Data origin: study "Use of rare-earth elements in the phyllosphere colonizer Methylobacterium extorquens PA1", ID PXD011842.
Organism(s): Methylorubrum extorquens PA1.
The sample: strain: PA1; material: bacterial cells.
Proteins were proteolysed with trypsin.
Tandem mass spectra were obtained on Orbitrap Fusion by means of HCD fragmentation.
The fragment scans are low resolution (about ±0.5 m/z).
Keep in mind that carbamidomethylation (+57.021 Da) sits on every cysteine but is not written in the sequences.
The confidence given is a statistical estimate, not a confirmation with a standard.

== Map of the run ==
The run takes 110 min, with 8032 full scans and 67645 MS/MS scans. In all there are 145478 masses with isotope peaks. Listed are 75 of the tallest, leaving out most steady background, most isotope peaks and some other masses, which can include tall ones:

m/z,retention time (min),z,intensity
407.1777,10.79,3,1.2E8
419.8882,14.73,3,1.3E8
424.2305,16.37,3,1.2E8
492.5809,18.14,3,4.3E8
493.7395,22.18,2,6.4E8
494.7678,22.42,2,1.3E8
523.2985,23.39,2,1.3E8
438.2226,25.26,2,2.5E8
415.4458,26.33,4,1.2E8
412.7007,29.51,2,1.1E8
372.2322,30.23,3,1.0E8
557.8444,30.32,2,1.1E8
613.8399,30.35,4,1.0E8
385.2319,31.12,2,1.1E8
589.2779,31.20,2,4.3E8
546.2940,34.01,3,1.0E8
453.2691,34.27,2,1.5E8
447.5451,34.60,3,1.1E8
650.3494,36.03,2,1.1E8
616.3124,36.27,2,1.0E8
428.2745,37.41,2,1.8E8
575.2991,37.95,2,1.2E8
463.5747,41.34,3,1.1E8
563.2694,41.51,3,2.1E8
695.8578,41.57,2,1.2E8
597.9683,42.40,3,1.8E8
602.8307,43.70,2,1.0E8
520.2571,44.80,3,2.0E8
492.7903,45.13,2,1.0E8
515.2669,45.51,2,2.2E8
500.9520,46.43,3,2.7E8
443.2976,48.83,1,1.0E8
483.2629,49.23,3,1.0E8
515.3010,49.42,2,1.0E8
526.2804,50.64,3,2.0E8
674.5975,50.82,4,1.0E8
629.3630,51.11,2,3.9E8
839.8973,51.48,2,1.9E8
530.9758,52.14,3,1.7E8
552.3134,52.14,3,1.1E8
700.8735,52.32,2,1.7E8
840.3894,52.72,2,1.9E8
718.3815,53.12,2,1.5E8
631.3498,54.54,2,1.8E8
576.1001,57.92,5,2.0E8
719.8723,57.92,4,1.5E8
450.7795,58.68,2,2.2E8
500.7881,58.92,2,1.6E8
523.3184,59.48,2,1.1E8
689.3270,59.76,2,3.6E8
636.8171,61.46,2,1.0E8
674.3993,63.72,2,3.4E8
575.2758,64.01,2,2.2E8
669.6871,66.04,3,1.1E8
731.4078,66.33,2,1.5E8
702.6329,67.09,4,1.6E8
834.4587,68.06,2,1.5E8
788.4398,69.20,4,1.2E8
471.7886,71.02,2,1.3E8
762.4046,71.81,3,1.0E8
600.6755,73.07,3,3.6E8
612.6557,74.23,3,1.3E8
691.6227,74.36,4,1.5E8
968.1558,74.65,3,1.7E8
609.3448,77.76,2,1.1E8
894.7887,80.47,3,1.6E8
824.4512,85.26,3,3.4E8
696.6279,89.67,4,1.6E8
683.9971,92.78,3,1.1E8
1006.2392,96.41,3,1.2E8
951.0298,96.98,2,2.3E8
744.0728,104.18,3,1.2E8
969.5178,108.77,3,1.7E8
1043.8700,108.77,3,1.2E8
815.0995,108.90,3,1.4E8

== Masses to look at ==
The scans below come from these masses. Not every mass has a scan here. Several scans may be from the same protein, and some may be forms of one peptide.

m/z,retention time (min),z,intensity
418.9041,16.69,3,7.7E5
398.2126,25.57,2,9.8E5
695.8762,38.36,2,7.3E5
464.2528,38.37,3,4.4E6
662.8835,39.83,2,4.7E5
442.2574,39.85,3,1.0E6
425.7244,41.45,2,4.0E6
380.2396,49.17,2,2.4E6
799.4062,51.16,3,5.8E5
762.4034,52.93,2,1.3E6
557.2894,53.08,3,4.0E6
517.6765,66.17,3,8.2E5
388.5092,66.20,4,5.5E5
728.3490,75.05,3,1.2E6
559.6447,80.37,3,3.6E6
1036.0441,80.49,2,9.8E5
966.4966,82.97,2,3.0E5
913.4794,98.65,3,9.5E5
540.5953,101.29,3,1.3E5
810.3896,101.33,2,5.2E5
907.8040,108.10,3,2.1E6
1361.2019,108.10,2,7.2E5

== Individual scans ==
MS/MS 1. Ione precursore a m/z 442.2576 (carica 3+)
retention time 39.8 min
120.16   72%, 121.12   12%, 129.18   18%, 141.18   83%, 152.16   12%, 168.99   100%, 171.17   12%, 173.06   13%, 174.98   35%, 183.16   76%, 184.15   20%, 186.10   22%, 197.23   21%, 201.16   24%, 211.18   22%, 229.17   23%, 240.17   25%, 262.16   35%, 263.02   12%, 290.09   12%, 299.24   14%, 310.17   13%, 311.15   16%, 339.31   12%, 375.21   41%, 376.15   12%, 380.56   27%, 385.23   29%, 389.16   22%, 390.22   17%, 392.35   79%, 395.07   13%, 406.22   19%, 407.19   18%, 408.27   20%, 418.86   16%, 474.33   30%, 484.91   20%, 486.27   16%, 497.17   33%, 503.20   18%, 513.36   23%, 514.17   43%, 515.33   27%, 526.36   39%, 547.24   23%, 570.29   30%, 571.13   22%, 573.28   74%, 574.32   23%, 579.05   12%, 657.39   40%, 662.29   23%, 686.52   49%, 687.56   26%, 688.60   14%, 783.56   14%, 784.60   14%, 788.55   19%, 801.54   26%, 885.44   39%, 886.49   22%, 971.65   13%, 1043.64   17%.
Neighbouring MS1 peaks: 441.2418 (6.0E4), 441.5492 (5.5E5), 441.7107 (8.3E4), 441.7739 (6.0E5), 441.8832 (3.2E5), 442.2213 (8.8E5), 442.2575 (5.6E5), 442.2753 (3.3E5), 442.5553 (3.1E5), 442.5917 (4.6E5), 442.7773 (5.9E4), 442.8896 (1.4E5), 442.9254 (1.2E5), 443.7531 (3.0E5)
Match: ANPAAVNALLKDK
Match confidence: 0.99
Close rivals: none close
Source protein: Aspartyl/glutamyl-tRNA(Asn/Gln) amidotransferase subunit B (gatB, A9VWZ8, Methylorubrum extorquens)
Fragment matches:
120.16   72% n/a, 121.12   12% n/a, 129.18   18% y1-H2O, 141.18   83% n/a, 152.16   12% n/a, 168.99   100% n/a, 171.17   12% n/a, 173.06   13% n/a, 174.98   35% n/a, 183.16   76% n/a, 184.15   20% n/a, 186.10   22% b2, 197.23   21% n/a, 201.16   24% n/a, 211.18   22% n/a, 229.17   23% n/a, 240.17   25% n/a, 262.16   35% y2, 263.02   12% n/a, 290.09   12% n/a, 299.24   14% n/a, 310.17   13% n/a, 311.15   16% n/a, 339.31   12% n/a, 375.21   41% n/a, 376.15   12% n/a, 380.56   27% n/a, 385.23   29% n/a, 389.16   22% n/a, 390.22   17% n/a, 392.35   79% n/a, 395.07   13% n/a, 406.22   19% n/a, 407.19   18% n/a, 408.27   20% b5-NH3, 418.86   16% y12+++, 474.33   30% n/a, 484.91   20% n/a, 486.27   16% y9++ or y4-NH3, 497.17   33% n/a, 503.20   18% y4, 513.36   23% n/a, 514.17   43% n/a, 515.33   27% n/a, 526.36   39% n/a, 547.24   23% n/a, 570.29   30% y11++, 571.13   22% n/a, 573.28   74% n/a, 574.32   23% n/a, 579.05   12% n/a, 657.39   40% n/a, 662.29   23% n/a, 686.52   49% n/a, 687.56   26% n/a, 688.60   14% n/a, 783.56   14% n/a, 784.60   14% n/a, 788.55   19% n/a, 801.54   26% y7, 885.44   39% n/a, 886.49   22% n/a, 971.65   13% y9, 1043.64   17% n/a.

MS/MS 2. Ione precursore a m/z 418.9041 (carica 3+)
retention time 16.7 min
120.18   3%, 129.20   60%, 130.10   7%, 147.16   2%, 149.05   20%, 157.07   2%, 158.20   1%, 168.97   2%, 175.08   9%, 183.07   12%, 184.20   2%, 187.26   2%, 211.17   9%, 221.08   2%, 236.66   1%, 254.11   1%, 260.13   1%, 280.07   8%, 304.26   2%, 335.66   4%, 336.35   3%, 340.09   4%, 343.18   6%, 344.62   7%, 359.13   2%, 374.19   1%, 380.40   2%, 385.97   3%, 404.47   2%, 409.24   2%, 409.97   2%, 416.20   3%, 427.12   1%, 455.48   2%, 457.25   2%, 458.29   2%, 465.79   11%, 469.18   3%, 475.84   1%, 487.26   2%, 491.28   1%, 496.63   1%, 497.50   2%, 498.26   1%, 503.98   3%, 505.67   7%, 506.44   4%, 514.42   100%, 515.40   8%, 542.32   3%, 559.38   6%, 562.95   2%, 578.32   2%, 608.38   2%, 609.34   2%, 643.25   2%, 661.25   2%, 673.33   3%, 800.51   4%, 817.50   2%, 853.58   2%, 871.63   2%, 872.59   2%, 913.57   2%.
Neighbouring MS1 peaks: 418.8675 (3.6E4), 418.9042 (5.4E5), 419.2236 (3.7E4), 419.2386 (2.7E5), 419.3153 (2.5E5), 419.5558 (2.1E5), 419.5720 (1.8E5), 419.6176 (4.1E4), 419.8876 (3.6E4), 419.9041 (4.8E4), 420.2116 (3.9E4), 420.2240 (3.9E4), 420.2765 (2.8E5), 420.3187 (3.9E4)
Match: VKPLEEPMRR
Match confidence: 0.99
Close rivals: none close
Source protein: Presqualene diphosphate synthase HpnD (hpnD, A0AAX3WMA9, Methylorubrum extorquens)
Fragment matches:
120.18   3% n/a, 129.20   60% n/a, 130.10   7% n/a, 147.16   2% n/a, 149.05   20% n/a, 157.07   2% n/a, 158.20   1% n/a, 168.97   2% n/a, 175.08   9% y1, 183.07   12% n/a, 184.20   2% n/a, 187.26   2% n/a, 211.17   9% b2-NH3, 221.08   2% n/a, 236.66   1% n/a, 254.11   1% n/a, 260.13   1% n/a, 280.07   8% n/a, 304.26   2% n/a, 335.66   4% n/a, 336.35   3% n/a, 340.09   4% n/a, 343.18   6% n/a, 344.62   7% y5++, 359.13   2% n/a, 374.19   1% n/a, 380.40   2% n/a, 385.97   3% n/a, 404.47   2% n/a, 409.24   2% n/a, 409.97   2% n/a, 416.20   3% n/a, 427.12   1% n/a, 455.48   2% n/a, 457.25   2% n/a, 458.29   2% n/a, 465.79   11% y7++, 469.18   3% n/a, 475.84   1% n/a, 487.26   2% n/a, 491.28   1% n/a, 496.63   1% n/a, 497.50   2% n/a, 498.26   1% n/a, 503.98   3% n/a, 505.67   7% n/a, 506.44   4% n/a, 514.42   100% y8++, 515.40   8% n/a, 542.32   3% y4-NH3, 559.38   6% y4, 562.95   2% n/a, 578.32   2% y9++, 608.38   2% n/a, 609.34   2% n/a, 643.25   2% n/a, 661.25   2% n/a, 673.33   3% n/a, 800.51   4% n/a, 817.50   2% y6, 853.58   2% n/a, 871.63   2% n/a, 872.59   2% n/a, 913.57   2% n/a.

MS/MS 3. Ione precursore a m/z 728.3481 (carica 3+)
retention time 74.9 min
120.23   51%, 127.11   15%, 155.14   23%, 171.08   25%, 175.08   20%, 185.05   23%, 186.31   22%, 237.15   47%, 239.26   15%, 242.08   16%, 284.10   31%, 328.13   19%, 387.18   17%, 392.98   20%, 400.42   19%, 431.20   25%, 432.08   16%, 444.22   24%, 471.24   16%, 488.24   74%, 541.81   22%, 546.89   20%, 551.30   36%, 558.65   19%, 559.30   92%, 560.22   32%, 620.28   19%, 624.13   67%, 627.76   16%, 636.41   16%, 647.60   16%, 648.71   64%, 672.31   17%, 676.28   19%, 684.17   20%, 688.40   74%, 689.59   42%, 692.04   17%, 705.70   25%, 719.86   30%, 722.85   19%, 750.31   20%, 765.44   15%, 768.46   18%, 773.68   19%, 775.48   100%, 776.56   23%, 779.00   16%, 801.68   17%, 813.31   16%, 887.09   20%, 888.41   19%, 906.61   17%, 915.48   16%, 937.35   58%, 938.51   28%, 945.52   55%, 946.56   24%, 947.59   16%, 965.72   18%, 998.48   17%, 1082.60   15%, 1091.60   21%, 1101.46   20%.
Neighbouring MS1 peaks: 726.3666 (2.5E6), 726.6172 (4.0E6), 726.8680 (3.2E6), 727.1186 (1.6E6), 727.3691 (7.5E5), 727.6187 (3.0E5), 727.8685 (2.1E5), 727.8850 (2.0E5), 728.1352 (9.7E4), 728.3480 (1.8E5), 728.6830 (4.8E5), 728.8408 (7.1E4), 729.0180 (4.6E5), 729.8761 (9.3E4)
Match: VHYAGFFDPGFGLSEAGGAGAR
Match confidence: 0.99
Close rivals: none close
Source protein: 2'-deoxycytidine 5'-triphosphate deaminase (KEC54_01770, A0AAX3WFS5, Methylorubrum extorquens)
Fragment matches:
120.23   51% Imm-F, 127.11   15% n/a, 155.14   23% n/a, 171.08   25% n/a, 175.08   20% y1, 185.05   23% n/a, 186.31   22% n/a, 237.15   47% b2, 239.26   15% n/a, 242.08   16% n/a, 284.10   31% n/a, 328.13   19% n/a, 387.18   17% n/a, 392.98   20% n/a, 400.42   19% n/a, 431.20   25% y5, 432.08   16% n/a, 444.22   24% n/a, 471.24   16% b4, 488.24   74% y6, 541.81   22% n/a, 546.89   20% y12++, 551.30   36% n/a, 558.65   19% n/a, 559.30   92% y7, 560.22   32% y7 M+1, 620.28   19% b11++, 624.13   67% y14++, 627.76   16% n/a, 636.41   16% n/a, 647.60   16% n/a, 648.71   64% b12++, 672.31   17% n/a, 676.28   19% n/a, 684.17   20% n/a, 688.40   74% y8, 689.59   42% y8 M+1, 692.04   17% n/a, 705.70   25% n/a, 719.86   30% n/a, 722.85   19% n/a, 750.31   20% n/a, 765.44   15% n/a, 768.46   18% n/a, 773.68   19% n/a, 775.48   100% y9, 776.56   23% y9 M+1, 779.00   16% n/a, 801.68   17% n/a, 813.31   16% n/a, 887.09   20% n/a, 888.41   19% y10, 906.61   17% n/a, 915.48   16% n/a, 937.35   58% b8, 938.51   28% b8 M+1, 945.52   55% y11, 946.56   24% y11 M+1, 947.59   16% n/a, 965.72   18% n/a, 998.48   17% n/a, 1082.60   15% n/a, 1091.60   21% b10, 1101.46   20% n/a.

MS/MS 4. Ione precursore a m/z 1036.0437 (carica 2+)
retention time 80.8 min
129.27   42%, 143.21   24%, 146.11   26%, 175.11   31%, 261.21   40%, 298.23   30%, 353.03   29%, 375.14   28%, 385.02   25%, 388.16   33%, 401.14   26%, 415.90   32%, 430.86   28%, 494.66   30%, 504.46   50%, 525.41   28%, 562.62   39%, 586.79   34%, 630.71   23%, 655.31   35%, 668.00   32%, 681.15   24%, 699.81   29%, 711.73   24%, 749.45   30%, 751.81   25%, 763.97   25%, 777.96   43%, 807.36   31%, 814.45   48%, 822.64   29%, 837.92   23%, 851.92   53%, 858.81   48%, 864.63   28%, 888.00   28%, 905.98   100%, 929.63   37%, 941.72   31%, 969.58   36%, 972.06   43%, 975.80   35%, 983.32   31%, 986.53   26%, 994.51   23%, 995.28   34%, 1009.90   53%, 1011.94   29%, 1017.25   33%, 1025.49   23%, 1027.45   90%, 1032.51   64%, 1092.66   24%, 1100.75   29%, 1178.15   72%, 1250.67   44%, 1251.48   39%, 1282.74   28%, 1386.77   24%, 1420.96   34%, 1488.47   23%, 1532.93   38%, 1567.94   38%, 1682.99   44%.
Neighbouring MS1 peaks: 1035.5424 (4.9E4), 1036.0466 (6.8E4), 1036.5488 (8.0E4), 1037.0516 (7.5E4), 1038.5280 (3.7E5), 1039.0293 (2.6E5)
Match: FIKDFGLSAYDAGVLVAER
Match confidence: 0.99
Close rivals: none close
Source protein: Aspartyl/glutamyl-tRNA(Asn/Gln) amidotransferase subunit B (gatB, A9VWZ8, Methylorubrum extorquens)
Fragment matches:
129.27   42% n/a, 143.21   24% n/a, 146.11   26% n/a, 175.11   31% y1, 261.21   40% b2, 298.23   30% n/a, 353.03   29% n/a, 375.14   28% y3, 385.02   25% n/a, 388.16   33% n/a, 401.14   26% n/a, 415.90   32% n/a, 430.86   28% n/a, 494.66   30% n/a, 504.46   50% b4, 525.41   28% n/a, 562.62   39% n/a, 586.79   34% n/a, 630.71   23% n/a, 655.31   35% n/a, 668.00   32% n/a, 681.15   24% n/a, 699.81   29% n/a, 711.73   24% n/a, 749.45   30% n/a, 751.81   25% n/a, 763.97   25% n/a, 777.96   43% n/a, 807.36   31% n/a, 814.45   48% y8, 822.64   29% n/a, 837.92   23% n/a, 851.92   53% n/a, 858.81   48% n/a, 864.63   28% n/a, 888.00   28% n/a, 905.98   100% y17++, 929.63   37% y9, 941.72   31% n/a, 969.58   36% n/a, 972.06   43% n/a, 975.80   35% n/a, 983.32   31% n/a, 986.53   26% n/a, 994.51   23% n/a, 995.28   34% n/a, 1009.90   53% n/a, 1011.94   29% n/a, 1017.25   33% n/a, 1025.49   23% n/a, 1027.45   90% precursor-H2O++, 1032.51   64% n/a, 1092.66   24% y10, 1100.75   29% n/a, 1178.15   72% n/a, 1250.67   44% y12, 1251.48   39% y12 M+1, 1282.74   28% n/a, 1386.77   24% n/a, 1420.96   34% y14, 1488.47   23% n/a, 1532.93   38% n/a, 1567.94   38% y15, 1682.99   44% y16.

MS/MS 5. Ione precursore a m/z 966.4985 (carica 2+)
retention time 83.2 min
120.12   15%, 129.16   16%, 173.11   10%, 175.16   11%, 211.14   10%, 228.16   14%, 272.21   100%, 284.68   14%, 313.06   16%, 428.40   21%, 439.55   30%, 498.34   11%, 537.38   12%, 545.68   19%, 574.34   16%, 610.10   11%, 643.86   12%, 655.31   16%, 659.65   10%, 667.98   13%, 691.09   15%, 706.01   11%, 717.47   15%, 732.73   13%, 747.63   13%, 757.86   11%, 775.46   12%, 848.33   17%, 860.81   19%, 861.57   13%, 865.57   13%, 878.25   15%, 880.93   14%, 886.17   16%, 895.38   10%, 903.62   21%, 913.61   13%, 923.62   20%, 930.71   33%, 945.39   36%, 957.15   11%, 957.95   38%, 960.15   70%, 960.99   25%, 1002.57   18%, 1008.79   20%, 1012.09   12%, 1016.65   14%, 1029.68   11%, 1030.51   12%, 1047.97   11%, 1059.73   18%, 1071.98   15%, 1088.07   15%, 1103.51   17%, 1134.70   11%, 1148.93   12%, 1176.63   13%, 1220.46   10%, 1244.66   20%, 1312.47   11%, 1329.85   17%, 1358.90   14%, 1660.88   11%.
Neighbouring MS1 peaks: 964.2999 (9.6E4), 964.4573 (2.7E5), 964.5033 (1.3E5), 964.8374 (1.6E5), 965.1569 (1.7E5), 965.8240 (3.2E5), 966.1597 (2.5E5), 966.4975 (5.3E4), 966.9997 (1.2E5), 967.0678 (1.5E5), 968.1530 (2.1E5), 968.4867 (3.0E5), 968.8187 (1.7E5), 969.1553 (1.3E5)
Match: IAKDLFEIVWSEGGDPR
Match confidence: 0.99
Close rivals: none close
Source protein: Aspartyl/glutamyl-tRNA(Asn/Gln) amidotransferase subunit B (gatB, A9VWZ8, Methylorubrum extorquens)
Fragment matches:
120.12   15% Imm-F, 129.16   16% n/a, 173.11   10% n/a, 175.16   11% y1, 211.14   10% n/a, 228.16   14% n/a, 272.21   100% y2, 284.68   14% n/a, 313.06   16% n/a, 428.40   21% b4, 439.55   30% n/a, 498.34   11% n/a, 537.38   12% n/a, 545.68   19% n/a, 574.34   16% n/a, 610.10   11% n/a, 643.86   12% n/a, 655.31   16% n/a, 659.65   10% n/a, 667.98   13% n/a, 691.09   15% n/a, 706.01   11% n/a, 717.47   15% y7, 732.73   13% n/a, 747.63   13% n/a, 757.86   11% n/a, 775.46   12% n/a, 848.33   17% n/a, 860.81   19% n/a, 861.57   13% n/a, 865.57   13% n/a, 878.25   15% n/a, 880.93   14% n/a, 886.17   16% n/a, 895.38   10% n/a, 903.62   21% y8, 913.61   13% b8-NH3, 923.62   20% n/a, 930.71   33% b8, 945.39   36% n/a, 957.15   11% n/a, 957.95   38% precursor-H2O++, 960.15   70% n/a, 960.99   25% n/a, 1002.57   18% y9, 1008.79   20% n/a, 1012.09   12% n/a, 1016.65   14% n/a, 1029.68   11% b9, 1030.51   12% n/a, 1047.97   11% n/a, 1059.73   18% n/a, 1071.98   15% n/a, 1088.07   15% n/a, 1103.51   17% n/a, 1134.70   11% n/a, 1148.93   12% n/a, 1176.63   13% n/a, 1220.46   10% n/a, 1244.66   20% y11, 1312.47   11% n/a, 1329.85   17% n/a, 1358.90   14% n/a, 1660.88   11% b15.

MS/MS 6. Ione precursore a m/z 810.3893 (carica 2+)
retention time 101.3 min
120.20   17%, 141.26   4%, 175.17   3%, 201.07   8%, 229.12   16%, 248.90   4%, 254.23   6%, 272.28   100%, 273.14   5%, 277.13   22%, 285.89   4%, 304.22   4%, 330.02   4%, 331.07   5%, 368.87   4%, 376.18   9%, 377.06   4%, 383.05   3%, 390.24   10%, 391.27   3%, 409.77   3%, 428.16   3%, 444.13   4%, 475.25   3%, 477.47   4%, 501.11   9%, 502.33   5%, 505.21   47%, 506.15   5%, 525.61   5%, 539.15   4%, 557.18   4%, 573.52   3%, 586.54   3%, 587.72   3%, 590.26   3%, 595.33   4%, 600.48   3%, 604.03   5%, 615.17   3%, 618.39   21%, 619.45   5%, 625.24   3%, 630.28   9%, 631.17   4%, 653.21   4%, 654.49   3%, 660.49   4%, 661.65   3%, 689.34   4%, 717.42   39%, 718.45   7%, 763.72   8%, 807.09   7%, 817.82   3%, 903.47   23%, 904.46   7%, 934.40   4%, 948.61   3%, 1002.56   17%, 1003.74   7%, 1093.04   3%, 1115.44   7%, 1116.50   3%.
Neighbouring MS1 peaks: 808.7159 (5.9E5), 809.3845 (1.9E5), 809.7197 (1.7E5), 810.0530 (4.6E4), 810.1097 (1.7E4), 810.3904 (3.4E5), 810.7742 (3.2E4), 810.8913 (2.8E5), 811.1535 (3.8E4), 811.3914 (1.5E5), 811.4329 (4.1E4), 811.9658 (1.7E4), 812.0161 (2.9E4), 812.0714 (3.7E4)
Relative to scan 5, this peptide measures about 312.22 Da lighter. Recurring here: that scan's y1, y2 and y9. Moved by the same mass: that scan's b8 to 618.39 (b5 here).
Match: DLFEIVWSEGGDPR
Match confidence: 0.99
Close rivals: none close
Source protein: Aspartyl/glutamyl-tRNA(Asn/Gln) amidotransferase subunit B (gatB, A9VWZ8, Methylorubrum extorquens)
Fragment matches:
120.20   17% Imm-F, 141.26   4% n/a, 175.17   3% y1, 201.07   8% a2, 229.12   16% b2, 248.90   4% n/a, 254.23   6% y2-H2O, 272.28   100% y2, 273.14   5% n/a, 277.13   22% n/a, 285.89   4% n/a, 304.22   4% n/a, 330.02   4% n/a, 331.07   5% n/a, 368.87   4% n/a, 376.18   9% b3, 377.06   4% n/a, 383.05   3% n/a, 390.24   10% n/a, 391.27   3% n/a, 409.77   3% n/a, 428.16   3% n/a, 444.13   4% y4, 475.25   3% n/a, 477.47   4% n/a, 501.11   9% y5, 502.33   5% n/a, 505.21   47% b4, 506.15   5% b4 M+1, 525.61   5% n/a, 539.15   4% n/a, 557.18   4% n/a, 573.52   3% n/a, 586.54   3% n/a, 587.72   3% n/a, 590.26   3% a5, 595.33   4% n/a, 600.48   3% n/a, 604.03   5% n/a, 615.17   3% n/a, 618.39   21% b5, 619.45   5% b5 M+1, 625.24   3% n/a, 630.28   9% y6, 631.17   4% y6 M+1, 653.21   4% n/a, 654.49   3% n/a, 660.49   4% n/a, 661.65   3% n/a, 689.34   4% a6, 717.42   39% y7 or b6, 718.45   7% n/a, 763.72   8% n/a, 807.09   7% n/a, 817.82   3% n/a, 903.47   23% y8 or b7, 904.46   7% n/a, 934.40   4% n/a, 948.61   3% n/a, 1002.56   17% y9, 1003.74   7% y9 M+1, 1093.04   3% n/a, 1115.44   7% y10, 1116.50   3% y10 M+1.

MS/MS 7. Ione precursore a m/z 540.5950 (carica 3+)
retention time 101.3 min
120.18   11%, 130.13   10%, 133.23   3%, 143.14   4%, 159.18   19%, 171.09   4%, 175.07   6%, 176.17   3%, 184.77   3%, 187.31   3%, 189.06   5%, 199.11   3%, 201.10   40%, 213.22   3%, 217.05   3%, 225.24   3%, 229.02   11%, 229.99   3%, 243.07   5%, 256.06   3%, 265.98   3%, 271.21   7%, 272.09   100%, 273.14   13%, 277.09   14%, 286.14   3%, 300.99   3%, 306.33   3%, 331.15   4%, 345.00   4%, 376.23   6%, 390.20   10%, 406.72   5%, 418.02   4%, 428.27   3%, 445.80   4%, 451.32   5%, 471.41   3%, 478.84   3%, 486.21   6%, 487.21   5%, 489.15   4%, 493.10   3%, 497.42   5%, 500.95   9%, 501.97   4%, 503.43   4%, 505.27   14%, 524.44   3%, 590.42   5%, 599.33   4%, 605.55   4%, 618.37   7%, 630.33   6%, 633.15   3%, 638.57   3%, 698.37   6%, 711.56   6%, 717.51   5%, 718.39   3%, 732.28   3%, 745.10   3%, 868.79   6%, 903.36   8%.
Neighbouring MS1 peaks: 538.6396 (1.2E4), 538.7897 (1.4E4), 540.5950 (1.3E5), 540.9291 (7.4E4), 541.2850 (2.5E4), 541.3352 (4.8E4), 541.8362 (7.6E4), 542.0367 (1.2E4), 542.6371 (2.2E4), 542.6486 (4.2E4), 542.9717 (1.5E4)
The same neutral mass as scan 6, at another charge and at about the same time. Shared peaks include that scan's b2, b3, b4, b5, y1, y2 and y6.
Match: DLFEIVWSEGGDPR
Match confidence: 0.99
Close rivals: none close
Source protein: Aspartyl/glutamyl-tRNA(Asn/Gln) amidotransferase subunit B (gatB, A9VWZ8, Methylorubrum extorquens)
Fragment matches:
120.18   11% Imm-F, 130.13   10% n/a, 133.23   3% n/a, 143.14   4% n/a, 159.18   19% Imm-W, 171.09   4% n/a, 175.07   6% y1, 176.17   3% n/a, 184.77   3% n/a, 187.31   3% n/a, 189.06   5% n/a, 199.11   3% n/a, 201.10   40% a2, 213.22   3% n/a, 217.05   3% n/a, 225.24   3% n/a, 229.02   11% b2, 229.99   3% n/a, 243.07   5% n/a, 256.06   3% n/a, 265.98   3% n/a, 271.21   7% n/a, 272.09   100% y2, 273.14   13% n/a, 277.09   14% n/a, 286.14   3% n/a, 300.99   3% n/a, 306.33   3% n/a, 331.15   4% n/a, 345.00   4% n/a, 376.23   6% b3, 390.20   10% n/a, 406.72   5% n/a, 418.02   4% n/a, 428.27   3% n/a, 445.80   4% n/a, 451.32   5% n/a, 471.41   3% n/a, 478.84   3% n/a, 486.21   6% n/a, 487.21   5% n/a, 489.15   4% n/a, 493.10   3% n/a, 497.42   5% n/a, 500.95   9% n/a, 501.97   4% n/a, 503.43   4% n/a, 505.27   14% b4, 524.44   3% n/a, 590.42   5% n/a, 599.33   4% n/a, 605.55   4% n/a, 618.37   7% b5, 630.33   6% y6, 633.15   3% n/a, 638.57   3% n/a, 698.37   6% n/a, 711.56   6% n/a, 717.51   5% n/a, 718.39   3% n/a, 732.28   3% n/a, 745.10   3% n/a, 868.79   6% n/a, 903.36   8% y8 or b7.

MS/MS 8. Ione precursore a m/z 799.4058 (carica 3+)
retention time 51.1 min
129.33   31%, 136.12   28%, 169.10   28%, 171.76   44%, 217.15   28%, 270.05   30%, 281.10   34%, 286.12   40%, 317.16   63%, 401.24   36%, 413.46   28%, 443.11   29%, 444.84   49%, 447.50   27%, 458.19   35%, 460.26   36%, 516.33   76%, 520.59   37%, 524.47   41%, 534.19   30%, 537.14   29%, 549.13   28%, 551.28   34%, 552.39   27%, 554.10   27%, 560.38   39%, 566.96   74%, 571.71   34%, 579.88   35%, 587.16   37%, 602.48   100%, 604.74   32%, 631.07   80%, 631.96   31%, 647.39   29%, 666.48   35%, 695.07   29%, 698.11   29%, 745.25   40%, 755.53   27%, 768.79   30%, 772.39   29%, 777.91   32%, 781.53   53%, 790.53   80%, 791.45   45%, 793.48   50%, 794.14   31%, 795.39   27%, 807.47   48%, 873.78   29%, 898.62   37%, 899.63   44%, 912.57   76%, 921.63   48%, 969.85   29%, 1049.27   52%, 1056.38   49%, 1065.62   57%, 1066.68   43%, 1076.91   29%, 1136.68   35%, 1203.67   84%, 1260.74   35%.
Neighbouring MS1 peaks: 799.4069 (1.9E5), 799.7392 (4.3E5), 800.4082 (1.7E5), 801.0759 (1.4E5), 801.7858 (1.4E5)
Match: MLERPATLYGAGAGSNYQAQGLK
Match confidence: 0.99
Close rivals: none close
Source protein: 2'-deoxycytidine 5'-triphosphate deaminase (KEC54_01770, A0AAX3WFS5, Methylorubrum extorquens)
Fragment matches:
129.33   31% n/a, 136.12   28% Imm-Y, 169.10   28% n/a, 171.76   44% n/a, 217.15   28% a2, 270.05   30% n/a, 281.10   34% n/a, 286.12   40% n/a, 317.16   63% y3, 401.24   36% n/a, 413.46   28% n/a, 443.11   29% n/a, 444.84   49% n/a, 447.50   27% n/a, 458.19   35% n/a, 460.26   36% n/a, 516.33   76% y5, 520.59   37% n/a, 524.47   41% n/a, 534.19   30% n/a, 537.14   29% n/a, 549.13   28% n/a, 551.28   34% n/a, 552.39   27% n/a, 554.10   27% n/a, 560.38   39% n/a, 566.96   74% b10++, 571.71   34% n/a, 579.88   35% n/a, 587.16   37% n/a, 602.48   100% b11++, 604.74   32% n/a, 631.07   80% b12++, 631.96   31% n/a, 647.39   29% n/a, 666.48   35% b13++, 695.07   29% b14++, 698.11   29% n/a, 745.25   40% n/a, 755.53   27% n/a, 768.79   30% n/a, 772.39   29% n/a, 777.91   32% n/a, 781.53   53% n/a, 790.53   80% n/a, 791.45   45% n/a, 793.48   50% precursor-H2O+++, 794.14   31% n/a, 795.39   27% n/a, 807.47   48% y7, 873.78   29% n/a, 898.62   37% n/a, 899.63   44% n/a, 912.57   76% b8, 921.63   48% y8, 969.85   29% n/a, 1049.27   52% n/a, 1056.38   49% n/a, 1065.62   57% y10, 1066.68   43% y10 M+1, 1076.91   29% y21++, 1136.68   35% y11, 1203.67   84% b11, 1260.74   35% b12.

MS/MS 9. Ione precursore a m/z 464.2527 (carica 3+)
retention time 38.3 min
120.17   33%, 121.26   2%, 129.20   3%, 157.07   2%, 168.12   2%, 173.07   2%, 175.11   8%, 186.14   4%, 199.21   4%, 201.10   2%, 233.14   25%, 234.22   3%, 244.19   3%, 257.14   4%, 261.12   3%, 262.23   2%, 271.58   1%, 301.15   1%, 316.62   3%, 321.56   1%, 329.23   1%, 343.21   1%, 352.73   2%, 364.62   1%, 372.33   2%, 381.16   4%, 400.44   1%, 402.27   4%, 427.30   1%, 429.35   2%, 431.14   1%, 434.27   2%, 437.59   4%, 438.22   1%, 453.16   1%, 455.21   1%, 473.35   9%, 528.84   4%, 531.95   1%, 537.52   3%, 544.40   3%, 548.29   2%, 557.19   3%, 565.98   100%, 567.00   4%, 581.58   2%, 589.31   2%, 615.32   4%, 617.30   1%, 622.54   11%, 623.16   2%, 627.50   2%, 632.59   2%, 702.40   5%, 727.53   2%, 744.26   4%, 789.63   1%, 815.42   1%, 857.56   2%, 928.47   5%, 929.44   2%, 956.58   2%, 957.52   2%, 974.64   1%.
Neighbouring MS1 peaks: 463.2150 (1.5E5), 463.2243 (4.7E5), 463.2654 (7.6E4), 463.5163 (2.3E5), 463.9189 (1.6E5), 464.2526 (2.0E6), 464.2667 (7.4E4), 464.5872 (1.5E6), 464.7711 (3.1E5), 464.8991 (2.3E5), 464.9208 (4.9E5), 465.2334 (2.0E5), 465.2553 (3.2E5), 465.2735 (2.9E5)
Match: FIGQAIETEARR
Match confidence: 0.99
Close rivals: none close
Source protein: Aspartyl/glutamyl-tRNA(Asn/Gln) amidotransferase subunit B (gatB, A9VWZ8, Methylorubrum extorquens)
Fragment matches:
120.17   33% Imm-F, 121.26   2% n/a, 129.20   3% n/a, 157.07   2% y1-H2O, 168.12   2% n/a, 173.07   2% n/a, 175.11   8% y1, 186.14   4% n/a, 199.21   4% n/a, 201.10   2% n/a, 233.14   25% a2, 234.22   3% n/a, 244.19   3% n/a, 257.14   4% n/a, 261.12   3% b2, 262.23   2% n/a, 271.58   1% n/a, 301.15   1% n/a, 316.62   3% y5++, 321.56   1% n/a, 329.23   1% n/a, 343.21   1% n/a, 352.73   2% n/a, 364.62   1% n/a, 372.33   2% n/a, 381.16   4% y6++, 400.44   1% n/a, 402.27   4% y3, 427.30   1% n/a, 429.35   2% n/a, 431.14   1% n/a, 434.27   2% n/a, 437.59   4% y7++, 438.22   1% n/a, 453.16   1% n/a, 455.21   1% n/a, 473.35   9% y8++, 528.84   4% n/a, 531.95   1% n/a, 537.52   3% y9++, 544.40   3% n/a, 548.29   2% n/a, 557.19   3% n/a, 565.98   100% y10++, 567.00   4% n/a, 581.58   2% n/a, 589.31   2% n/a, 615.32   4% y5-NH3, 617.30   1% n/a, 622.54   11% y11++, 623.16   2% n/a, 627.50   2% n/a, 632.59   2% n/a, 702.40   5% n/a, 727.53   2% n/a, 744.26   4% n/a, 789.63   1% n/a, 815.42   1% n/a, 857.56   2% n/a, 928.47   5% y8-NH3, 929.44   2% y8-NH3 M+1, 956.58   2% n/a, 957.52   2% n/a, 974.64   1% n/a.

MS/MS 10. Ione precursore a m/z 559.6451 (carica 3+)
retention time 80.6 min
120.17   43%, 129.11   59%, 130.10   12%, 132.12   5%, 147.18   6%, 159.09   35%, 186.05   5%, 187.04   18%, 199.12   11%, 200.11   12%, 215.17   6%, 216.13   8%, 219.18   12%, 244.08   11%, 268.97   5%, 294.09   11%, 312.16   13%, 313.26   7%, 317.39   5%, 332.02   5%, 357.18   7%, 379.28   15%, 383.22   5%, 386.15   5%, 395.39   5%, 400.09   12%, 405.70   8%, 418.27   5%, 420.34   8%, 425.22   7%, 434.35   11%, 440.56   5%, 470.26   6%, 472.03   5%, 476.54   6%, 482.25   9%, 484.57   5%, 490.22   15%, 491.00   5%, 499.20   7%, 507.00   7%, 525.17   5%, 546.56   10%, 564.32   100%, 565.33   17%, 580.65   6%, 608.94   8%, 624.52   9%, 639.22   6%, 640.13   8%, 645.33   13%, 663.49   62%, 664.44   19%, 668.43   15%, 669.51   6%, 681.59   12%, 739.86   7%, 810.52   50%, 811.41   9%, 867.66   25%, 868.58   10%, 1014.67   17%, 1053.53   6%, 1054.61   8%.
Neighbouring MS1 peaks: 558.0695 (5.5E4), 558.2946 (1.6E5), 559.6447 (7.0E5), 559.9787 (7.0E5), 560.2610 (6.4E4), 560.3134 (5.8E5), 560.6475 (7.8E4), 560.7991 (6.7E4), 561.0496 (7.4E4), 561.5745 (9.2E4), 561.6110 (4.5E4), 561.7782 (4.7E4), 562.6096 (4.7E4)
Match: AKPTLLGWFVGQTMK
Match confidence: 0.99
Close rivals: none close
Source protein: Aspartyl/glutamyl-tRNA(Asn/Gln) amidotransferase subunit B (gatB, A9VWZ8, Methylorubrum extorquens)
Fragment matches:
120.17   43% Imm-F, 129.11   59% y1-H2O, 130.10   12% n/a, 132.12   5% n/a, 147.18   6% y1, 159.09   35% Imm-W, 186.05   5% n/a, 187.04   18% n/a, 199.12   11% n/a, 200.11   12% b2 or b4++, 215.17   6% n/a, 216.13   8% n/a, 219.18   12% n/a, 244.08   11% n/a, 268.97   5% n/a, 294.09   11% n/a, 312.16   13% n/a, 313.26   7% n/a, 317.39   5% n/a, 332.02   5% n/a, 357.18   7% n/a, 379.28   15% y3, 383.22   5% n/a, 386.15   5% n/a, 395.39   5% n/a, 400.09   12% n/a, 405.70   8% y7++, 418.27   5% n/a, 420.34   8% n/a, 425.22   7% n/a, 434.35   11% b8++, 440.56   5% n/a, 470.26   6% n/a, 472.03   5% n/a, 476.54   6% n/a, 482.25   9% n/a, 484.57   5% n/a, 490.22   15% n/a, 491.00   5% n/a, 499.20   7% n/a, 507.00   7% n/a, 525.17   5% n/a, 546.56   10% n/a, 564.32   100% y5, 565.33   17% y5 M+1, 580.65   6% n/a, 608.94   8% n/a, 624.52   9% b6, 639.22   6% n/a, 640.13   8% n/a, 645.33   13% n/a, 663.49   62% y6, 664.44   19% y6 M+1, 668.43   15% n/a, 669.51   6% n/a, 681.59   12% b7, 739.86   7% n/a, 810.52   50% y7, 811.41   9% y7 M+1, 867.66   25% b8, 868.58   10% b8 M+1, 1014.67   17% b9, 1053.53   6% y9, 1054.61   8% n/a.

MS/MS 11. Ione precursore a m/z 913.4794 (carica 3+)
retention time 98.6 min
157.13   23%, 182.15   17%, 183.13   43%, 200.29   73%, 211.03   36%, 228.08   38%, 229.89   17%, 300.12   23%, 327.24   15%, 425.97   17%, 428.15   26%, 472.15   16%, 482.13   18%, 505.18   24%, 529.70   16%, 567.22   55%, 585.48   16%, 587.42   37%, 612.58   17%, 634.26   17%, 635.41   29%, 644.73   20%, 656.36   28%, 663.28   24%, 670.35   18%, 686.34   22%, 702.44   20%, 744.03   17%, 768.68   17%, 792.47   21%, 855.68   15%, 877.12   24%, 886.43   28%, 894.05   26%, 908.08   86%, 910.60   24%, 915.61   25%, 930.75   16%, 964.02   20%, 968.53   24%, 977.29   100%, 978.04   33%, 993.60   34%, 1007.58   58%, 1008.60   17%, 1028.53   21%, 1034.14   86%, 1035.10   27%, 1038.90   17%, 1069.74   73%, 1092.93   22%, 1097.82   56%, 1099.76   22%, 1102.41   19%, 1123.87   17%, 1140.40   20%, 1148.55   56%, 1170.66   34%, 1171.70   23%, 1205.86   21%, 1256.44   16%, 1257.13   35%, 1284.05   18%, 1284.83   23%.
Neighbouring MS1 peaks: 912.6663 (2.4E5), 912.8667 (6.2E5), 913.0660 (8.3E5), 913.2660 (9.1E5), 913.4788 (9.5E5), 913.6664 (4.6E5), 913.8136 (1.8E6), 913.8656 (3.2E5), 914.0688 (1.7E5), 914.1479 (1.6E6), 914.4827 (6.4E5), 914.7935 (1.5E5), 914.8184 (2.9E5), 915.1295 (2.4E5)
Match: QVTDTGAIEAAVDAIIAANPDKVEQAK
Match confidence: 0.90
Close rivals: none close
Source protein: Aspartyl/glutamyl-tRNA(Asn/Gln) amidotransferase subunit B (gatB, A9VWZ8, Methylorubrum extorquens)
Fragment matches:
157.13   23% n/a, 182.15   17% n/a, 183.13   43% n/a, 200.29   73% a2 or y2-H2O, 211.03   36% n/a, 228.08   38% b2, 229.89   17% n/a, 300.12   23% n/a, 327.24   15% n/a, 425.97   17% n/a, 428.15   26% n/a, 472.15   16% n/a, 482.13   18% n/a, 505.18   24% n/a, 529.70   16% n/a, 567.22   55% n/a, 585.48   16% n/a, 587.42   37% n/a, 612.58   17% n/a, 634.26   17% n/a, 635.41   29% n/a, 644.73   20% n/a, 656.36   28% b7-NH3, 663.28   24% n/a, 670.35   18% n/a, 686.34   22% n/a, 702.44   20% y6, 744.03   17% n/a, 768.68   17% n/a, 792.47   21% n/a, 855.68   15% n/a, 877.12   24% y17++, 886.43   28% n/a, 894.05   26% n/a, 908.08   86% n/a, 910.60   24% n/a, 915.61   25% b9, 930.75   16% n/a, 964.02   20% n/a, 968.53   24% n/a, 977.29   100% y19++, 978.04   33% n/a, 993.60   34% n/a, 1007.58   58% n/a, 1008.60   17% n/a, 1028.53   21% y9, 1034.14   86% n/a, 1035.10   27% n/a, 1038.90   17% n/a, 1069.74   73% n/a, 1092.93   22% n/a, 1097.82   56% y22++, 1099.76   22% y10, 1102.41   19% n/a, 1123.87   17% b23-H2O++, 1140.40   20% n/a, 1148.55   56% y23++, 1170.66   34% y11, 1171.70   23% y11 M+1, 1205.86   21% y24++, 1256.44   16% y25++, 1257.13   35% n/a, 1284.05   18% n/a, 1284.83   23% n/a.

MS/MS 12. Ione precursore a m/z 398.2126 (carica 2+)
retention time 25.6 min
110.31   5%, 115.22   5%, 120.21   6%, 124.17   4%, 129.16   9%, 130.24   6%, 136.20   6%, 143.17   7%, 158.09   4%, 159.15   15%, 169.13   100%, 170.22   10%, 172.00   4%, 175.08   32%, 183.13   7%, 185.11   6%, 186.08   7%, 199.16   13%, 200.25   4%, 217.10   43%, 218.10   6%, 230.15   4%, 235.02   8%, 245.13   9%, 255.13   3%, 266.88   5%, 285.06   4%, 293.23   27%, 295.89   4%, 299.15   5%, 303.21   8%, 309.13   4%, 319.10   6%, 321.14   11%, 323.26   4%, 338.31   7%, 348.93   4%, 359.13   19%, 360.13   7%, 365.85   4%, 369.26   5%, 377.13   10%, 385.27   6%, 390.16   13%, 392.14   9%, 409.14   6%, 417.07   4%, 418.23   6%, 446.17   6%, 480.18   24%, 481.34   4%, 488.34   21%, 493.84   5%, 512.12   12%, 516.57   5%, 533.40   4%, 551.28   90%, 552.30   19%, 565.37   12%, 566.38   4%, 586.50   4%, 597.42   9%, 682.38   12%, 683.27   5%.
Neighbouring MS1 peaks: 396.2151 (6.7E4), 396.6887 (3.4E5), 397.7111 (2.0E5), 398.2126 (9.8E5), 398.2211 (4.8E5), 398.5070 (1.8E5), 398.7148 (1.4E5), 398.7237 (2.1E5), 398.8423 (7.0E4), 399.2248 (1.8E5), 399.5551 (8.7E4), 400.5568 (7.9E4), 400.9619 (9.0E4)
Match: LMAAAYR
Match confidence: 0.99
Close rivals: none close
Source protein: Presqualene diphosphate synthase HpnD (hpnD, A0AAX3WMA9, Methylorubrum extorquens)
Fragment matches:
110.31   5% n/a, 115.22   5% n/a, 120.21   6% n/a, 124.17   4% n/a, 129.16   9% n/a, 130.24   6% n/a, 136.20   6% n/a, 143.17   7% n/a, 158.09   4% y1-NH3, 159.15   15% n/a, 169.13   100% n/a, 170.22   10% n/a, 172.00   4% n/a, 175.08   32% y1, 183.13   7% n/a, 185.11   6% n/a, 186.08   7% n/a, 199.16   13% n/a, 200.25   4% n/a, 217.10   43% a2, 218.10   6% n/a, 230.15   4% n/a, 235.02   8% n/a, 245.13   9% b2, 255.13   3% n/a, 266.88   5% n/a, 285.06   4% n/a, 293.23   27% n/a, 295.89   4% n/a, 299.15   5% n/a, 303.21   8% n/a, 309.13   4% n/a, 319.10   6% n/a, 321.14   11% y2-NH3, 323.26   4% n/a, 338.31   7% y2, 348.93   4% n/a, 359.13   19% n/a, 360.13   7% n/a, 365.85   4% n/a, 369.26   5% b4-H2O, 377.13   10% n/a, 385.27   6% n/a, 390.16   13% n/a, 392.14   9% y3-NH3, 409.14   6% y3, 417.07   4% n/a, 418.23   6% n/a, 446.17   6% n/a, 480.18   24% y4, 481.34   4% y4 M+1, 488.34   21% n/a, 493.84   5% n/a, 512.12   12% n/a, 516.57   5% n/a, 533.40   4% n/a, 551.28   90% y5, 552.30   19% y5 M+1, 565.37   12% n/a, 566.38   4% n/a, 586.50   4% n/a, 597.42   9% n/a, 682.38   12% y6, 683.27   5% y6 M+1.

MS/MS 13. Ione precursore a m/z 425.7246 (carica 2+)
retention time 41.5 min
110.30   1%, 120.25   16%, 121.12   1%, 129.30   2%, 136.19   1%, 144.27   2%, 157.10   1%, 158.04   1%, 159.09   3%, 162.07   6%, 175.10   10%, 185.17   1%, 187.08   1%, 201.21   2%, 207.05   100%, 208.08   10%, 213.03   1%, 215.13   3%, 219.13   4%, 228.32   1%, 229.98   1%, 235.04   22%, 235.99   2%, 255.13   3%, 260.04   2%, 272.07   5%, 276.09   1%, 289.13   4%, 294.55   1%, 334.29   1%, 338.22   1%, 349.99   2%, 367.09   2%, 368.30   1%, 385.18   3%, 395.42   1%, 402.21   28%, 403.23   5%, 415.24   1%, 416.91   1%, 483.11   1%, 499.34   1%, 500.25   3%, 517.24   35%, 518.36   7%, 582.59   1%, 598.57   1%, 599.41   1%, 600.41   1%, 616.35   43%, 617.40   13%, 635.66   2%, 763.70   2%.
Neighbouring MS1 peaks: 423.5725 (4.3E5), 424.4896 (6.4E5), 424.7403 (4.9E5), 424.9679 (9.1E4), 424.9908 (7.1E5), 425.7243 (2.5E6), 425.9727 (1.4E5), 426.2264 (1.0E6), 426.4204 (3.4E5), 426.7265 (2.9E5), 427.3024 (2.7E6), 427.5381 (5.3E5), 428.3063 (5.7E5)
Match: SFVDLNR
Match confidence: 0.99
Close rivals: none close
Source protein: Aspartyl/glutamyl-tRNA(Asn/Gln) amidotransferase subunit B (gatB, A9VWZ8, Methylorubrum extorquens)
Fragment matches:
110.30   1% n/a, 120.25   16% Imm-F, 121.12   1% n/a, 129.30   2% n/a, 136.19   1% n/a, 144.27   2% n/a, 157.10   1% n/a, 158.04   1% n/a, 159.09   3% n/a, 162.07   6% n/a, 175.10   10% y1, 185.17   1% n/a, 187.08   1% n/a, 201.21   2% n/a, 207.05   100% a2, 208.08   10% n/a, 213.03   1% n/a, 215.13   3% n/a, 219.13   4% n/a, 228.32   1% n/a, 229.98   1% n/a, 235.04   22% b2, 235.99   2% n/a, 255.13   3% n/a, 260.04   2% n/a, 272.07   5% y2-NH3, 276.09   1% n/a, 289.13   4% y2, 294.55   1% n/a, 334.29   1% n/a, 338.22   1% n/a, 349.99   2% n/a, 367.09   2% n/a, 368.30   1% n/a, 385.18   3% y3-NH3, 395.42   1% n/a, 402.21   28% y3, 403.23   5% y3 M+1, 415.24   1% n/a, 416.91   1% n/a, 483.11   1% n/a, 499.34   1% n/a, 500.25   3% y4-NH3, 517.24   35% y4, 518.36   7% y4 M+1, 582.59   1% n/a, 598.57   1% n/a, 599.41   1% n/a, 600.41   1% n/a, 616.35   43% y5, 617.40   13% y5 M+1, 635.66   2% n/a, 763.70   2% n/a.

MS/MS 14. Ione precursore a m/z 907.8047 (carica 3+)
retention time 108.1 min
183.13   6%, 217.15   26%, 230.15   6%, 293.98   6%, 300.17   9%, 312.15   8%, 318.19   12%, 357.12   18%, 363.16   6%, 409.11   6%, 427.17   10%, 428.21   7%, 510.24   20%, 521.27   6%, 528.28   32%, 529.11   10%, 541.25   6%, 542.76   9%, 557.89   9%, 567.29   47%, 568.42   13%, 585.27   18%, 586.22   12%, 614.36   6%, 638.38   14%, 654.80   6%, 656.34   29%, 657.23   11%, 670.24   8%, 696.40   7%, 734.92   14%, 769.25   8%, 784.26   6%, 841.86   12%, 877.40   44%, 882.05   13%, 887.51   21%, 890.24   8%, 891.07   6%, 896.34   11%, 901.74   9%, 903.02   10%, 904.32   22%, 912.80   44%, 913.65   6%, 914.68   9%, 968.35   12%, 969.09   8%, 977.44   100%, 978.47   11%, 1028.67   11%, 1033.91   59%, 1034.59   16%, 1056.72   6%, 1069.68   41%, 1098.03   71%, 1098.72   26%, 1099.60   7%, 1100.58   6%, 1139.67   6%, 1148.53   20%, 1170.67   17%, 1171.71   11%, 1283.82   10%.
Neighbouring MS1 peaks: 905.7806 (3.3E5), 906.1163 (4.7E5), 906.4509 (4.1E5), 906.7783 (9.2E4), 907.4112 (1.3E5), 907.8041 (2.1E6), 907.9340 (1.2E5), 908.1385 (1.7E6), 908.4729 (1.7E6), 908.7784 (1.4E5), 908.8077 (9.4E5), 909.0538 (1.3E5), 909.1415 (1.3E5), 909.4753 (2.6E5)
Against scan 11, this peptide measures about 17.02 Da lighter. The peaks in common include that scan's y9, y11, y17++, y19++, y22++ and y23++.
Match: [Gln->pyro-Glu]-QVTDTGAIEAAVDAIIAANPDKVEQAK
Match confidence: 0.99
Close rivals: none close
Source protein: Aspartyl/glutamyl-tRNA(Asn/Gln) amidotransferase subunit B (gatB, A9VWZ8, Methylorubrum extorquens)
Fragment matches:
183.13   6% a2, 217.15   26% n/a, 230.15   6% n/a, 293.98   6% n/a, 300.17   9% n/a, 312.15   8% b3, 318.19   12% n/a, 357.12   18% n/a, 363.16   6% n/a, 409.11   6% n/a, 427.17   10% b4, 428.21   7% n/a, 510.24   20% b5-H2O, 521.27   6% n/a, 528.28   32% b5, 529.11   10% b5 M+1, 541.25   6% n/a, 542.76   9% n/a, 557.89   9% n/a, 567.29   47% b6-H2O, 568.42   13% b6-H2O M+1, 585.27   18% b6, 586.22   12% n/a, 614.36   6% n/a, 638.38   14% b7-H2O, 654.80   6% n/a, 656.34   29% b7, 657.23   11% b7 M+1, 670.24   8% n/a, 696.40   7% n/a, 734.92   14% n/a, 769.25   8% b8, 784.26   6% n/a, 841.86   12% y16++, 877.40   44% y17++, 882.05   13% n/a, 887.51   21% n/a, 890.24   8% n/a, 891.07   6% n/a, 896.34   11% n/a, 901.74   9% n/a, 903.02   10% n/a, 904.32   22% n/a, 912.80   44% y18++, 913.65   6% n/a, 914.68   9% y8, 968.35   12% n/a, 969.09   8% n/a, 977.44   100% y19++, 978.47   11% n/a, 1028.67   11% y9, 1033.91   59% y20++, 1034.59   16% n/a, 1056.72   6% n/a, 1069.68   41% n/a, 1098.03   71% y22++, 1098.72   26% n/a, 1099.60   7% n/a, 1100.58   6% n/a, 1139.67   6% b12, 1148.53   20% y23++, 1170.67   17% y11, 1171.71   11% y11 M+1, 1283.82   10% y12.

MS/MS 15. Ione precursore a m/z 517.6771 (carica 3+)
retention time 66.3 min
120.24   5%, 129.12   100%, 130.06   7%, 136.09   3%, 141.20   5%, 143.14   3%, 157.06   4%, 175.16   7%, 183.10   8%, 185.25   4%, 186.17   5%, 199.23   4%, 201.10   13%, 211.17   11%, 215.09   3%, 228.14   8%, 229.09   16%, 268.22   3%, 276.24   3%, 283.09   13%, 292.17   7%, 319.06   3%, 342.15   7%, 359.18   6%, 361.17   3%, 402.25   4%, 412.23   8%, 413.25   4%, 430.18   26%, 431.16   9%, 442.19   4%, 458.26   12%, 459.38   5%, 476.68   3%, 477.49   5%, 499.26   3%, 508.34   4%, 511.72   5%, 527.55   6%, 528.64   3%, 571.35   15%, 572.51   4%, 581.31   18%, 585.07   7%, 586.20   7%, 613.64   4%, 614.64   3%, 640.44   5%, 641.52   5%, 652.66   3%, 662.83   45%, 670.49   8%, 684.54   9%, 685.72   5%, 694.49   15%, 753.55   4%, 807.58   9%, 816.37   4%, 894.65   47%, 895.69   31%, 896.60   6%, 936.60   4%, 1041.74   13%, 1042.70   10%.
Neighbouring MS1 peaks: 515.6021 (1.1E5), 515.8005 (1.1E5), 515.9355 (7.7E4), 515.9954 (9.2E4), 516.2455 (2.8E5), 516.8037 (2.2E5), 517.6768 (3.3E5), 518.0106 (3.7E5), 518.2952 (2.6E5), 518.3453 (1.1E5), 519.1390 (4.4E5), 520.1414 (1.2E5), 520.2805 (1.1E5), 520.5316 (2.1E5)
Match: VKPGKFPLLLVALR
Match confidence: 0.99
Close rivals: none close
Source protein: Presqualene diphosphate synthase HpnD (hpnD, A0AAX3WMA9, Methylorubrum extorquens)
Fragment matches:
120.24   5% Imm-F, 129.12   100% n/a, 130.06   7% n/a, 136.09   3% n/a, 141.20   5% n/a, 143.14   3% n/a, 157.06   4% n/a, 175.16   7% y1, 183.10   8% n/a, 185.25   4% n/a, 186.17   5% n/a, 199.23   4% n/a, 201.10   13% n/a, 211.17   11% b2-NH3, 215.09   3% n/a, 228.14   8% b2, 229.09   16% n/a, 268.22   3% n/a, 276.24   3% n/a, 283.09   13% n/a, 292.17   7% n/a, 319.06   3% n/a, 342.15   7% n/a, 359.18   6% y3, 361.17   3% n/a, 402.25   4% n/a, 412.23   8% n/a, 413.25   4% n/a, 430.18   26% n/a, 431.16   9% n/a, 442.19   4% n/a, 458.26   12% y4, 459.38   5% y4 M+1, 476.68   3% n/a, 477.49   5% n/a, 499.26   3% n/a, 508.34   4% n/a, 511.72   5% n/a, 527.55   6% n/a, 528.64   3% n/a, 571.35   15% y5, 572.51   4% y5 M+1, 581.31   18% n/a, 585.07   7% n/a, 586.20   7% n/a, 613.64   4% n/a, 614.64   3% n/a, 640.44   5% b6-NH3, 641.52   5% n/a, 652.66   3% n/a, 662.83   45% y12++, 670.49   8% n/a, 684.54   9% y6, 685.72   5% y6 M+1, 694.49   15% n/a, 753.55   4% n/a, 807.58   9% n/a, 816.37   4% n/a, 894.65   47% y8, 895.69   31% y8 M+1, 896.60   6% n/a, 936.60   4% n/a, 1041.74   13% y9, 1042.70   10% y9 M+1.

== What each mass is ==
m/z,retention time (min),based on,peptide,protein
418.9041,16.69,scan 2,VKPLEEPMRR,hpnD
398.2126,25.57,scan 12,LMAAAYR,hpnD
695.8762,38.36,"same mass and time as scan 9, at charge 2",FIGQAIETEARR,gatB
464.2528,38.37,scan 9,FIGQAIETEARR,gatB
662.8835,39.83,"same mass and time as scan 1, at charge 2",ANPAAVNALLKDK,gatB
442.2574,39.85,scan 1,ANPAAVNALLKDK,gatB
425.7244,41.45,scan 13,SFVDLNR,gatB
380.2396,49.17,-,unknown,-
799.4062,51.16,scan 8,MLERPATLYGAGAGSNYQAQGLK,2'-deoxycytidine 5'-triphosphate deaminase (A0AAX3WFS5)
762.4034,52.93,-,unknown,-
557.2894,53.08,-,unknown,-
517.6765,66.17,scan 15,VKPGKFPLLLVALR,hpnD
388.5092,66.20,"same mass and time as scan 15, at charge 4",VKPGKFPLLLVALR,hpnD
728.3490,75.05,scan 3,VHYAGFFDPGFGLSEAGGAGAR,2'-deoxycytidine 5'-triphosphate deaminase (A0AAX3WFS5)
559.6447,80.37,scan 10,AKPTLLGWFVGQTMK,gatB
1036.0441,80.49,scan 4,FIKDFGLSAYDAGVLVAER,gatB
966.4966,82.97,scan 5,IAKDLFEIVWSEGGDPR,gatB
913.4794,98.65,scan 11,QVTDTGAIEAAVDAIIAANPDKVEQAK,gatB
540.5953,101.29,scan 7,DLFEIVWSEGGDPR,gatB
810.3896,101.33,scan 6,DLFEIVWSEGGDPR,gatB
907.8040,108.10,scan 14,[Gln->pyro-Glu]-QVTDTGAIEAAVDAIIAANPDKVEQAK,gatB
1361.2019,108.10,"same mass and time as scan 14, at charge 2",[Gln->pyro-Glu]-QVTDTGAIEAAVDAIIAANPDKVEQAK,gatB

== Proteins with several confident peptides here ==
- Scans 1, 4, 5, 6, 7, 9, 10, 11, 13 and 14: 8 peptides of Aspartyl/glutamyl-tRNA(Asn/Gln) amidotransferase subunit B (gatB, A9VWZ8, Methylorubrum extorquens). These scans cover residues 155-161, 236-247, 320-338, 401-417, 427-468 and 474-486 of its 490 residues.
- Scans 2, 12 and 15: 3 peptides of Presqualene diphosphate synthase HpnD (hpnD, A0AAX3WMA9, Methylorubrum extorquens). These scans cover residues 86-95, 242-248 and 266-279 of its 283 residues.
- Scans 3 and 8: 2 peptides of 2'-deoxycytidine 5'-triphosphate deaminase (KEC54_01770, A0AAX3WFS5, Methylorubrum extorquens). These scans cover residues 287-308 and 336-358 of its 372 residues.